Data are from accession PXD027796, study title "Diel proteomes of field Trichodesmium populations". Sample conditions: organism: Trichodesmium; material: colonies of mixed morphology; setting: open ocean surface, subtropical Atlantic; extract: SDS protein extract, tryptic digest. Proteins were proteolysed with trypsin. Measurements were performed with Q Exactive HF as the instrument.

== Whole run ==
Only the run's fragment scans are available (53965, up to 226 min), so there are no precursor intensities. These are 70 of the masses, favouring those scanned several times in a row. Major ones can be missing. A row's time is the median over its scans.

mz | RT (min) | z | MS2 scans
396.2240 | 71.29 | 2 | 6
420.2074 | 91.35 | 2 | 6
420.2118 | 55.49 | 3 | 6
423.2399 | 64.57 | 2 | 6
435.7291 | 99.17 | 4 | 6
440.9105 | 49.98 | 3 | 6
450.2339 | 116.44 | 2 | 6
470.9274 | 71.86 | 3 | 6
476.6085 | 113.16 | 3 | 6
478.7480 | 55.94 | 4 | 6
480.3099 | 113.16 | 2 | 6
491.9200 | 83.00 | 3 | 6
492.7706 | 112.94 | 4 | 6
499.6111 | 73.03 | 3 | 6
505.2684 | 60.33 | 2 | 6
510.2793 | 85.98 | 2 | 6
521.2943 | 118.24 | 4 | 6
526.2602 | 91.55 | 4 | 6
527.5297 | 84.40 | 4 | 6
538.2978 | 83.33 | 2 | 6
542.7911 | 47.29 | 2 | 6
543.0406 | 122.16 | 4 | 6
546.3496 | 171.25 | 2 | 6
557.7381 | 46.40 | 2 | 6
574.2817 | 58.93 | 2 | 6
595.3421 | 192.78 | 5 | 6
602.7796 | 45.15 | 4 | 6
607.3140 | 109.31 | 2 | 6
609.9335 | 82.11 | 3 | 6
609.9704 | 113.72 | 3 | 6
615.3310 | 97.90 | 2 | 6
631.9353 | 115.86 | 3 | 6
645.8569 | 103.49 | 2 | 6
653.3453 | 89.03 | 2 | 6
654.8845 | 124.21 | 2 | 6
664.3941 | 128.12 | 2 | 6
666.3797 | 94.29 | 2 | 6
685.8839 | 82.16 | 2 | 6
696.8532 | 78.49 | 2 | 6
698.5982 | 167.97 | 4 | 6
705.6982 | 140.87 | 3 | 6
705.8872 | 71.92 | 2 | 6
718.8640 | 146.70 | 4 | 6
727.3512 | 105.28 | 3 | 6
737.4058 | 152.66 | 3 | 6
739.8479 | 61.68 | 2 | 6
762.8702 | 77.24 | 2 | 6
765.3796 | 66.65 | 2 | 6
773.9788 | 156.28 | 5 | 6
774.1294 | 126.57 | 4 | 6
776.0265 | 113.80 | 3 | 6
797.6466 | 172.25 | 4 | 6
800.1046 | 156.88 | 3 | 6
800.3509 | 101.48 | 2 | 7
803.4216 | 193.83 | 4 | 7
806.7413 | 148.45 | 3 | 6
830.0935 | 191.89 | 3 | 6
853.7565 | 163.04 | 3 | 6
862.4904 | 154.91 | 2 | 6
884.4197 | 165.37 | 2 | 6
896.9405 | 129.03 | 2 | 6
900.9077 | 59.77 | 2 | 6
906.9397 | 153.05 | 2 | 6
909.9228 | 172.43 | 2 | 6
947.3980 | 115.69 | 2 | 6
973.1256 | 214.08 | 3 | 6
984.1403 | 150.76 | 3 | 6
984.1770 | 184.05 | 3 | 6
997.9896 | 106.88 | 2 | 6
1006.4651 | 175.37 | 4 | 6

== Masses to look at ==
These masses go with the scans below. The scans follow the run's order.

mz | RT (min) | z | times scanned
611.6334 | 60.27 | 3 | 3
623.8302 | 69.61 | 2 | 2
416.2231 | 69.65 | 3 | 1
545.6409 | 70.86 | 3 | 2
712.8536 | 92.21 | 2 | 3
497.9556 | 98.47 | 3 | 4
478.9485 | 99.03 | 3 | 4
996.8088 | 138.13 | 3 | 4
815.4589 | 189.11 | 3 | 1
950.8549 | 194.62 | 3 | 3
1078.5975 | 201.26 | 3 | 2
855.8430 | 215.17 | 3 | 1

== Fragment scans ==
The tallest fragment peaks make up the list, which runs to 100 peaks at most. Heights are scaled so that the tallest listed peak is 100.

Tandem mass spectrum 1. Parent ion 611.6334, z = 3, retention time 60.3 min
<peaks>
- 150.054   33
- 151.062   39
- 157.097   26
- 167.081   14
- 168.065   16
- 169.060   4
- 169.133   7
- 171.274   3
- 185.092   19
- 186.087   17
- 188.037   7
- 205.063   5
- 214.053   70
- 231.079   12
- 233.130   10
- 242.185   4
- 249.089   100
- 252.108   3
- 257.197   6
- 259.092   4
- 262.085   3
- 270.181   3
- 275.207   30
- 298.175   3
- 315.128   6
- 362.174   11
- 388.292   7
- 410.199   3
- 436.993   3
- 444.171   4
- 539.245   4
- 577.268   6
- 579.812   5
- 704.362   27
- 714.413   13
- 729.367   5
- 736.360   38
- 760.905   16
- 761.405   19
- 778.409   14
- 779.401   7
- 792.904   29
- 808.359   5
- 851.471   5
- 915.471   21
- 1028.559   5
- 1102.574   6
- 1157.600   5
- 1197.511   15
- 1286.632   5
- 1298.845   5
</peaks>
Fragment annotation: 275.207 is y2 +KK, 388.292 is y3 +I, 778.409 is y6 +NM(ox)E, 915.471 is y7 +H, 1028.559 is y8 +L, 1157.600 is y9 +E, 1286.632 is y10 +E, 736.360 is y12^2 +GQ, 792.904 is y13^2 +I, 249.089 is b2 +TM(ox), 362.174 is b3 +I, 257.197 is y2-18, 714.413 is y6-64, 851.471 is y7-64, 704.362 is y12-64^2, 760.905 is y13-64^2, 185.092 is b2-64, 231.079 is b2-18, 298.175 is b3-64, 315.128 is internal GQE, 444.171 is internal GQEE, 761.405 is y13-64^2+i
Putative IDs:
1. TM(ox)IGQEELHNM(ox)EIKK | high

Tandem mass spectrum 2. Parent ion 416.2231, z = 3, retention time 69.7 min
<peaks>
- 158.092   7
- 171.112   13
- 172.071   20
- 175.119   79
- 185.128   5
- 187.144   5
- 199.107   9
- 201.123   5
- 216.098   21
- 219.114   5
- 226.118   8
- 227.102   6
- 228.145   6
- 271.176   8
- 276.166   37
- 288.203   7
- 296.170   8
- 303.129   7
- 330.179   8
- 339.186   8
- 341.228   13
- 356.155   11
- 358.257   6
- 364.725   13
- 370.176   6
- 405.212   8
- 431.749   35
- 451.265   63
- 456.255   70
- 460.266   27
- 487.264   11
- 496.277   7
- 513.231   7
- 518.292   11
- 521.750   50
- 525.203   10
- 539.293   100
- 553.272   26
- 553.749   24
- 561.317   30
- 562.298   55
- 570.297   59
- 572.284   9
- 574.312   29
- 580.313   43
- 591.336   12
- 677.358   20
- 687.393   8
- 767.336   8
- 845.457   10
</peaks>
Fragment annotation: 175.119 is y1 +R, 288.203 is y2 +I, 451.265 is y3 +Y, 580.313 is y4 +E, 677.358 is y5 +P, 339.186 is y5^2, 228.145 is b2 +RA, 341.228 is b3 +L, 456.255 is b4 +D, 570.297 is b5 +N, 158.092 is y1-17, 271.176 is y2-17, 562.298 is y4-18, 330.179 is y5-18^2, 553.272 is b5-17, 185.128 is internal AL, 199.107 is internal PE-28, 227.102 is internal PE
Putative IDs:
1. RALDNPEYIR | high

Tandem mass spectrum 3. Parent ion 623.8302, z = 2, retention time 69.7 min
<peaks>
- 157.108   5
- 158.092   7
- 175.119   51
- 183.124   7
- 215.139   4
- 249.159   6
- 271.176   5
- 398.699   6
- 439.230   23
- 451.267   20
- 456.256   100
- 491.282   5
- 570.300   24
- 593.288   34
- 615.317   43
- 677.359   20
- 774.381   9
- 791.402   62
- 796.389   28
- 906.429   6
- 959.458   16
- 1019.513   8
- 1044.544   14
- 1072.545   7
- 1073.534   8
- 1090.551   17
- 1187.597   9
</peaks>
The same neutral mass as scan 2, in a different charge state and at about the same time. The peaks in common include that scan's b4, b5, y1, y3 and y5.
Fragment annotation: 175.119 is y1 +R, 451.267 is y3 +YI, 677.359 is y5 +PE, 791.402 is y6 +N, 906.429 is y7 +D, 1019.513 is y8 +L, 1090.551 is y9 +A, 456.256 is b4, 570.300 is b5 +N, 796.389 is b7 +PE, 398.699 is b7^2, 959.458 is b8 +Y, 1072.545 is b9 +I, 157.108 is y1-18, 158.092 is y1-17, 271.176 is y2-17, 774.381 is y6-17, 1073.534 is y9-17, 439.230 is b4-17, 1044.544 is a9, 615.317 is p-17^2
Putative IDs:
1. RALDNPEYIR | high

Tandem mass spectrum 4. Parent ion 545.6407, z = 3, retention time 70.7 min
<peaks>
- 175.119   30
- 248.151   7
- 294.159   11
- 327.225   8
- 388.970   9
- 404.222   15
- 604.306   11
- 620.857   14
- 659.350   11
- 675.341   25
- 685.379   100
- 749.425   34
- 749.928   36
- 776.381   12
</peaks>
Fragment annotation: 175.119 is y1 +R, 620.857 is y11^2, 685.379 is y12^2 +E, 749.425 is b6, 248.151 is b2-18
Putative IDs:
1. HKELIQEIRNAGAR | fairly high

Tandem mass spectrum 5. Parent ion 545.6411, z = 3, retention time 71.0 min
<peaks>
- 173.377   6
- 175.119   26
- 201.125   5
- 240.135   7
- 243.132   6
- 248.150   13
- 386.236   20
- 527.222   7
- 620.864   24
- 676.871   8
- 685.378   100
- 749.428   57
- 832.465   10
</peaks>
Same precursor as scan 4 and at about the same time. The peaks in common include scan 4's b6, y1, y11^2 and y12^2.
Fragment annotation: 175.119 is y1 +R, 620.864 is y11^2, 685.378 is y12^2 +E, 749.428 is b6, 676.871 is y12-17^2, 248.150 is b2-18, 243.132 is internal EL
Putative IDs:
1. HKELIQEIRNAGAR | fairly high

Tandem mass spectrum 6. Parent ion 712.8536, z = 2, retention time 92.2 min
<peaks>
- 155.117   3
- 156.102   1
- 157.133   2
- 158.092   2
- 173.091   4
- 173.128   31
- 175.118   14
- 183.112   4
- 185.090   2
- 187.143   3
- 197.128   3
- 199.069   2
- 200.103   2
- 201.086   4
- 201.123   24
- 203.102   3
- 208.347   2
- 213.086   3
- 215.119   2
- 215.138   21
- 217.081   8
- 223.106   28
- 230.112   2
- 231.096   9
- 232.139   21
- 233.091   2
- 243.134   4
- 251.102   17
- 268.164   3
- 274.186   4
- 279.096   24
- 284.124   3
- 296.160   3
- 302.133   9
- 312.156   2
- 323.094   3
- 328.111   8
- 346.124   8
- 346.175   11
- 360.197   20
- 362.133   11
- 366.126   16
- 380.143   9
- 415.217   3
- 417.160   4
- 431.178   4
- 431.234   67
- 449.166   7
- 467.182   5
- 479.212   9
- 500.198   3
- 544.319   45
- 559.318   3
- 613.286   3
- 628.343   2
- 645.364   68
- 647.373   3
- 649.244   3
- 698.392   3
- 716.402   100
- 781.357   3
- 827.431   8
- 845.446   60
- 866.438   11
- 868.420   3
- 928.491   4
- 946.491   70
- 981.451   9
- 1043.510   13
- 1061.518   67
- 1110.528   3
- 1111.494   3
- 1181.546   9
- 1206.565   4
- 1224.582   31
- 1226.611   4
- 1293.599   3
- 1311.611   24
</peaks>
Fragment annotation: 175.118 is y1 +R, 232.139 is y2 +G, 360.197 is y3 +Q, 431.234 is y4 +A, 544.319 is y5 +I, 645.364 is y6 +T, 716.402 is y7 +A, 845.446 is y8 +E, 946.491 is y9 +T, 1061.518 is y10 +D, 1224.582 is y11 +Y, 1311.611 is y12 +S, 201.123 is b2 +LS, 479.212 is b4 +YD, 158.092 is y1-17, 628.343 is y6-17, 698.392 is y7-18, 827.431 is y8-18, 1043.510 is y10-18, 1206.565 is y11-18, 1293.599 is y12-18, 183.112 is b2-18, 346.175 is b3-18, 173.128 is a2, 173.091 is internal AT, 187.143 is internal TI-28, 197.128 is internal TI-18, 199.069 is internal DT-18, 200.103 is internal AQ, 201.086 is internal EA, 203.102 is internal TE-28, 213.086 is internal TE-18, 215.138 is internal TI, 217.081 is internal DT, 223.106 is internal SY-28, 231.096 is internal TE, 233.091 is internal SY-18, 251.102 is internal SY, 279.096 is internal YD, 284.124 is internal TEA-18, 302.133 is internal TEA, 328.111 is internal DTE-18, 346.124 is internal DTE, 362.133 is internal YDT-18, 366.126 is internal SYD, 380.143 is internal YDT, 415.217 is internal EATI, 417.160 is internal DTEA
Putative IDs:
1. LSYDTEATIAQGR | high

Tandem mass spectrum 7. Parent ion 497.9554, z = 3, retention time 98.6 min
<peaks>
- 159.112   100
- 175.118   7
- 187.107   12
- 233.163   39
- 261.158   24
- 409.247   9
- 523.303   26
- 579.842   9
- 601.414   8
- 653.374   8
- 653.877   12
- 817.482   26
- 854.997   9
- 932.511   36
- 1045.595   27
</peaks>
Fragment annotation: 175.118 is y1 +R, 601.414 is y4 +K(cam)KL, 817.482 is y6 +SE, 409.247 is y6^2, 932.511 is y7 +D, 1045.595 is y8 +I, 523.303 is y8^2, 579.842 is y9^2 +I, 653.374 is y10^2 +F, 187.107 is b2 +SV, 159.112 is a2, 233.163 is internal FI-28, 261.158 is internal FI, 653.877 is y10^2+i
Putative IDs:
1. SVFIIDSEK(cam)KLR | very low
2. SVFIIDSEKK(cam)LR | very low

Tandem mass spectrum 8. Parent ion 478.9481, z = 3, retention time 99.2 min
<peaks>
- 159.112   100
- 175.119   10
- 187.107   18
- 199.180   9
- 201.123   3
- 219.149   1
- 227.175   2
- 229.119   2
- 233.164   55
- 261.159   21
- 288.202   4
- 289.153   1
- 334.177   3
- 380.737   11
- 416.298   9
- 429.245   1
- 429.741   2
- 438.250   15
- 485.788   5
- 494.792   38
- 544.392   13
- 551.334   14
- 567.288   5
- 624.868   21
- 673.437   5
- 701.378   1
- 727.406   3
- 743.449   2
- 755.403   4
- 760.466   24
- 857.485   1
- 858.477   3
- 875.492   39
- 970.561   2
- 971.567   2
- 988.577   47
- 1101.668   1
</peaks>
Fragment annotation: 175.119 is y1 +R, 288.202 is y2 +L, 416.298 is y3 +K, 544.392 is y4 +K, 673.437 is y5 +E, 760.466 is y6 +S, 380.737 is y6^2, 875.492 is y7 +D, 438.250 is y7^2, 988.577 is y8 +I, 494.792 is y8^2, 1101.668 is y9 +I, 551.334 is y9^2, 624.868 is y10^2 +F, 187.107 is b2 +SV, 334.177 is b3 +F, 857.485 is y7-18, 429.741 is y7-17^2, 970.561 is y8-18, 485.788 is y8-18^2, 429.245 is b4-18, 159.112 is a2, 199.180 is internal II-28, 201.123 is internal ID-28, 227.175 is internal II, 229.119 is internal ID, 233.164 is internal FI-28, 261.159 is internal FI
Putative IDs:
1. SVFIIDSEKKLR | high

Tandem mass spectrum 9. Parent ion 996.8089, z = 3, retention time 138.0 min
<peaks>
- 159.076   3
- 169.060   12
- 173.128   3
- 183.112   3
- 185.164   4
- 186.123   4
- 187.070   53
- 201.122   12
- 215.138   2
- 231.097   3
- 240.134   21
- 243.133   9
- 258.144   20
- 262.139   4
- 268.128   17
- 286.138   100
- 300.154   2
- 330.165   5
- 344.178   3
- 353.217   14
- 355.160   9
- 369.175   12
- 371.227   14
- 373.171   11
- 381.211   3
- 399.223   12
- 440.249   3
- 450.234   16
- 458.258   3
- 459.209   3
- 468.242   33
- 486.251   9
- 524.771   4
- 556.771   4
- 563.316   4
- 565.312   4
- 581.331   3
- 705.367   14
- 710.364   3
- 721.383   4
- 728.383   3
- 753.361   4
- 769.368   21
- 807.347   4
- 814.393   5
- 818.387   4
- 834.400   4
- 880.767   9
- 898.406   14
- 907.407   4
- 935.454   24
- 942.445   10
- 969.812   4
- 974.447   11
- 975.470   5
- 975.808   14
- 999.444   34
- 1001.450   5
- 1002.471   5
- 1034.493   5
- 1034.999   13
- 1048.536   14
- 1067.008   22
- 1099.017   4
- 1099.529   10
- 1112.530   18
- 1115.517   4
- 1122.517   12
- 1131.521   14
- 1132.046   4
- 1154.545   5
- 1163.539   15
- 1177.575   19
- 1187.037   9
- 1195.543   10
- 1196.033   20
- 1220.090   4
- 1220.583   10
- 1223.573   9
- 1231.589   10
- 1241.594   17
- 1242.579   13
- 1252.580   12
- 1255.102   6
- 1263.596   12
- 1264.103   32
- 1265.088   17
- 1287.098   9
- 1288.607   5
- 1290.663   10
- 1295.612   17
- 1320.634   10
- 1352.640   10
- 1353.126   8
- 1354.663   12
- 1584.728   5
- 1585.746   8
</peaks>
Fragment annotation: 262.139 is y2 +DK, 565.312 is y4 +RF, 769.368 is y6 +GM(ox), 898.406 is y7 +E, 999.444 is y8 +T, 1112.530 is y9 +I, 556.771 is y9^2, 1241.594 is y10 +E, 1354.663 is y11 +L, 1584.728 is y13 +TE, 1195.543 is y20^2, 1295.612 is y22^2 +SL, 187.070 is b2 +EG, 286.138 is b3 +V, 399.223 is b4 +I, 486.251 is b5 +S, 728.383 is b7 +LE, 753.361 is b14^2, 705.367 is y6-64, 935.454 is y8-64, 1048.536 is y9-64, 524.771 is y9-64^2, 1177.575 is y10-64, 1223.573 is y10-18, 1290.663 is y11-64, 1122.517 is y19-17^2, 1163.539 is y20-64^2, 1187.037 is y20-17^2, 1263.596 is y22-64^2, 1287.098 is y22-17^2, 169.060 is b2-18, 268.128 is b3-18, 381.211 is b4-18, 468.242 is b5-18, 581.331 is b6-18, 710.364 is b7-18, 159.076 is a2, 258.144 is a3, 371.227 is a4, 458.258 is a5, 975.470 is p-64^3, 173.128 is internal IS-28, 183.112 is internal IS-18, 186.123 is internal GK, 201.122 is internal IS, 215.138 is internal IT, 231.097 is internal TE, 243.133 is internal LE, 330.165 is internal SLE, 344.178 is internal TEL, 459.209 is internal SLEE, 975.808 is p-64^3+i, 1264.103 is y22-64^2+i
Putative IDs:
1. EGVISLEEGKSM(ox)QTELEITEGM(ox)RFDK | high

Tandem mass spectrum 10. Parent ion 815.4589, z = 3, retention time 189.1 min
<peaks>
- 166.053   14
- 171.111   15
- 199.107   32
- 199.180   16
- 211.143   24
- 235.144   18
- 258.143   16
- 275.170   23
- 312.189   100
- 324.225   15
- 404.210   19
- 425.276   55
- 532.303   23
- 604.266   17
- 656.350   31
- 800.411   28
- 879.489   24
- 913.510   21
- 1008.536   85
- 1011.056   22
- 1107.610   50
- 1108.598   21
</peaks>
Fragment annotation: 275.170 is y2 +QK, 404.210 is y3 +E, 532.303 is y4 +K, 879.489 is y7 +SFI, 1008.536 is y8 +E, 1107.610 is y9 +V, 199.107 is b2 +TP, 312.189 is b3 +L, 425.276 is b4 +I, 258.143 is y2-17, 171.111 is a2, 211.143 is internal PL, 324.225 is internal PLI
Putative IDs:
1. TPLIIGSKEDVALVESFIKEQK | fairly high

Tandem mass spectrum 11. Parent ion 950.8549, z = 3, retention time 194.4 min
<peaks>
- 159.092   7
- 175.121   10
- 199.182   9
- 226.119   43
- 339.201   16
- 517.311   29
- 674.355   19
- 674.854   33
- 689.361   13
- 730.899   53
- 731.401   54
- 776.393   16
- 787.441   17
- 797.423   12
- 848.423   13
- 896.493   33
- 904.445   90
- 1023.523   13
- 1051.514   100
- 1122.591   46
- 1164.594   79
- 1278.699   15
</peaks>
Fragment annotation: 175.121 is y1 +R, 517.311 is y4 +LTQ, 689.361 is y6 +GD, 776.393 is y7 +S, 904.445 is y9 +GA, 1051.514 is y10 +F, 1164.594 is y11 +I, 797.423 is b7, 896.493 is b8 +V, 1122.591 is b10 +PE, 674.355 is b12^2 +PQ, 730.899 is b13^2 +I, 787.441 is b14^2 +L, 226.119 is internal PQ, 339.201 is internal PQI, 731.401 is b13^2+i
Putative IDs:
1. VGLQQDRVPEPQILIIFGASGDLTQR | high

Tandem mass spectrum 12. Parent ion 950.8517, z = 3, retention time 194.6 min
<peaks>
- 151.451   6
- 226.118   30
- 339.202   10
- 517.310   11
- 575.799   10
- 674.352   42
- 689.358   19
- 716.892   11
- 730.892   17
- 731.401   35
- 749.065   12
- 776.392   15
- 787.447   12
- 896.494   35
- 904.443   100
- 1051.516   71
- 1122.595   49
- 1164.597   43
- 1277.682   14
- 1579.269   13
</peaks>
The same precursor as scan 11 and at about the same time. Shared peaks include scan 11's b13^2, b14^2, y4, y6, y7, y9, y10 and y11.
Fragment annotation: 517.310 is y4, 689.358 is y6 +GD, 776.392 is y7 +S, 904.443 is y9 +GA, 1051.516 is y10 +F, 1164.597 is y11 +I, 1277.682 is y12 +I, 896.494 is b8, 1122.595 is b10 +PE, 674.352 is b12^2 +PQ, 730.892 is b13^2 +I, 787.447 is b14^2 +L, 226.118 is internal PQ, 339.202 is internal PQI
Putative IDs:
1. VGLQQDRVPEPQILIIFGASGDLTQR | fairly high

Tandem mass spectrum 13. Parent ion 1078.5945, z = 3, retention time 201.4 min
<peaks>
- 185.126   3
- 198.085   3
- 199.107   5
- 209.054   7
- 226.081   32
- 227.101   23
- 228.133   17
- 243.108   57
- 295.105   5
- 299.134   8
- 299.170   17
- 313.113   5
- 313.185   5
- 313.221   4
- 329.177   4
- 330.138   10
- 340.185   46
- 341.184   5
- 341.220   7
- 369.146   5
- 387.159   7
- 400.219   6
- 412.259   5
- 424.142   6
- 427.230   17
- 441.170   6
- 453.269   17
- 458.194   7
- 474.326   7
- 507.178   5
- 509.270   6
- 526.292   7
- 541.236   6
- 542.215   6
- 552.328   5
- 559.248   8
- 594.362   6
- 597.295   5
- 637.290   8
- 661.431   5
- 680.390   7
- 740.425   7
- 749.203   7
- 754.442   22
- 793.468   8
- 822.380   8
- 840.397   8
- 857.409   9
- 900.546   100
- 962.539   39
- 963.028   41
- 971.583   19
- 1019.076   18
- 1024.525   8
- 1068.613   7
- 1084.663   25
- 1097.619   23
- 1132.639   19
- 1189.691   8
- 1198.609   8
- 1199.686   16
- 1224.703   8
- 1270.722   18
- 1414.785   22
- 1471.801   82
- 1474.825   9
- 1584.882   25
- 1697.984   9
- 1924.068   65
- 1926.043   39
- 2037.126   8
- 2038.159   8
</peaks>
Fragment annotation: 474.326 is y4, 900.546 is y8, 971.583 is y9 +A, 1084.663 is y10 +L, 1199.686 is y11 +D, 1270.722 is y12 +A, 1414.785 is y14 +GS, 1471.801 is y15 +G, 1584.882 is y16 +I, 1697.984 is y17 +L, 1924.068 is y19 +PE, 962.539 is y19^2, 2037.126 is y20 +L, 1019.076 is y20^2, 1068.613 is y21^2 +V, 1132.639 is y23^2 +AG, 1224.703 is y25^2 +AI, 243.108 is b2 +NQ, 330.138 is b3 +S, 387.159 is b4 +G, 458.194 is b5 +A, 559.248 is b6 +T, 857.409 is b9 +LNA, 226.081 is b2-17, 313.113 is b3-17, 369.146 is b4-18, 441.170 is b5-17, 541.236 is b6-18, 542.215 is b6-17, 185.126 is internal AI, 199.107 is internal PE-28, 227.101 is internal PE, 228.133 is internal LN, 299.134 is internal PSN, 299.170 is internal LNA, 313.185 is internal AIAG, 340.185 is internal LPE, 400.219 is internal ATLN, 427.230 is internal PSNK, 453.269 is internal LPEL
Putative IDs:
1. NQSGATLNAIAGVLPELIGGSADLAPSNKTLLK | high

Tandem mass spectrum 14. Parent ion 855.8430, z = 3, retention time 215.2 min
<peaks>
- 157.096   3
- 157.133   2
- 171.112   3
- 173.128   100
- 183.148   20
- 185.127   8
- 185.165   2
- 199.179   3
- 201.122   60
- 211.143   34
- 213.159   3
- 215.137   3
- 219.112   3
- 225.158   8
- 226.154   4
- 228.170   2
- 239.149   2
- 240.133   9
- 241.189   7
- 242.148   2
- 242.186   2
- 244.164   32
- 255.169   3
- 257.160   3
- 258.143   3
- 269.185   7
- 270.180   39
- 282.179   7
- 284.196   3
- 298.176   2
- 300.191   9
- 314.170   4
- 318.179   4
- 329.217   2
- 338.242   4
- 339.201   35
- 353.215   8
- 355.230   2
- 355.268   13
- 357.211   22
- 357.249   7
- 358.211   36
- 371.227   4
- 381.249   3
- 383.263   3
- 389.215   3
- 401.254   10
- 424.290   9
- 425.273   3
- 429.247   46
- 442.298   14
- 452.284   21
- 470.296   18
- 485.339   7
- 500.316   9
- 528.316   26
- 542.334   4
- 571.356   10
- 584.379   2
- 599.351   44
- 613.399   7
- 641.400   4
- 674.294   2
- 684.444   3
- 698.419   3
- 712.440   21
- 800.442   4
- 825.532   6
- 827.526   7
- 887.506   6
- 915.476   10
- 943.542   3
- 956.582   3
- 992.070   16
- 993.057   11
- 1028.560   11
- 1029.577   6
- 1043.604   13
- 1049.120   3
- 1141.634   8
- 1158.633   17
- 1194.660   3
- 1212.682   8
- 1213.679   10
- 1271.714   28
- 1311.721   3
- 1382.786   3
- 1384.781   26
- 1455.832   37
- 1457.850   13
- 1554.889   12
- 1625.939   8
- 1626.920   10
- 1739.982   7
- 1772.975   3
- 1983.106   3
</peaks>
Fragment annotation: 244.164 is y2 +PK, 357.249 is y3 +L, 485.339 is y4 +K, 613.399 is y5 +Q, 827.526 is y7 +TL, 956.582 is y8 +E, 1043.604 is y9 +S, 1158.633 is y10 +D, 1271.714 is y11 +I, 1384.781 is y12 +I, 1455.832 is y13 +A, 1554.889 is y14 +V, 1625.939 is y15 +A, 1772.975 is y16 +F, 943.542 is y17^2 +L, 1983.106 is y18 +P, 992.070 is y18^2, 201.122 is b2 +SI, 300.191 is b3 +V, 357.211 is b4 +G, 470.296 is b5 +L, 226.154 is y2-18, 355.230 is y6-17^2, 282.179 is b3-18, 339.201 is b4-18, 452.284 is b5-18, 173.128 is a2, 329.217 is a4, 442.298 is a5, 157.096 is internal VG, 157.133 is internal AI-28, 171.112 is internal GL, 183.148 is internal IP-28, 185.127 is internal AI, 185.165 is internal IV-28, 211.143 is internal IP, 213.159 is internal IV, 215.137 is internal TL, 219.112 is internal FA, 242.148 is internal LQ, 242.186 is internal KL, 257.160 is internal QK, 270.180 is internal IVG, 284.196 is internal GLI, 318.179 is internal FAV, 358.211 is internal PLF, 381.249 is internal GLIP, 383.263 is internal IVGL, 389.215 is internal FAVA, 429.247 is internal PLFA, 528.316 is internal PLFAV, 599.351 is internal PLFAVA
Putative IDs:
1. SIVGLIPLFAVAIIDSETLQKLPK | high

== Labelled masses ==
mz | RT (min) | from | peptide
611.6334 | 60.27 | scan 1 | TM(ox)IGQEELHNM(ox)EIKK
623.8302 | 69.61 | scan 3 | RALDNPEYIR
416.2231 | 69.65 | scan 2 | RALDNPEYIR
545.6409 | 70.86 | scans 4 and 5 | HKELIQEIRNAGAR
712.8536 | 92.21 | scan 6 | LSYDTEATIAQGR
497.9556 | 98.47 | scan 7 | SVFIIDSEK(cam)KLR (only a guess)
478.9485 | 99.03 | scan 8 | SVFIIDSEKKLR
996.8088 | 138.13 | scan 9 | EGVISLEEGKSM(ox)QTELEITEGM(ox)RFDK
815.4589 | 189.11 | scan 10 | TPLIIGSKEDVALVESFIKEQK
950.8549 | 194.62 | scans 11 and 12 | VGLQQDRVPEPQILIIFGASGDLTQR
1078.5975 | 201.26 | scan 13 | NQSGATLNAIAGVLPELIGGSADLAPSNKTLLK
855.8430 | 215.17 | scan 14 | SIVGLIPLFAVAIIDSETLQKLPK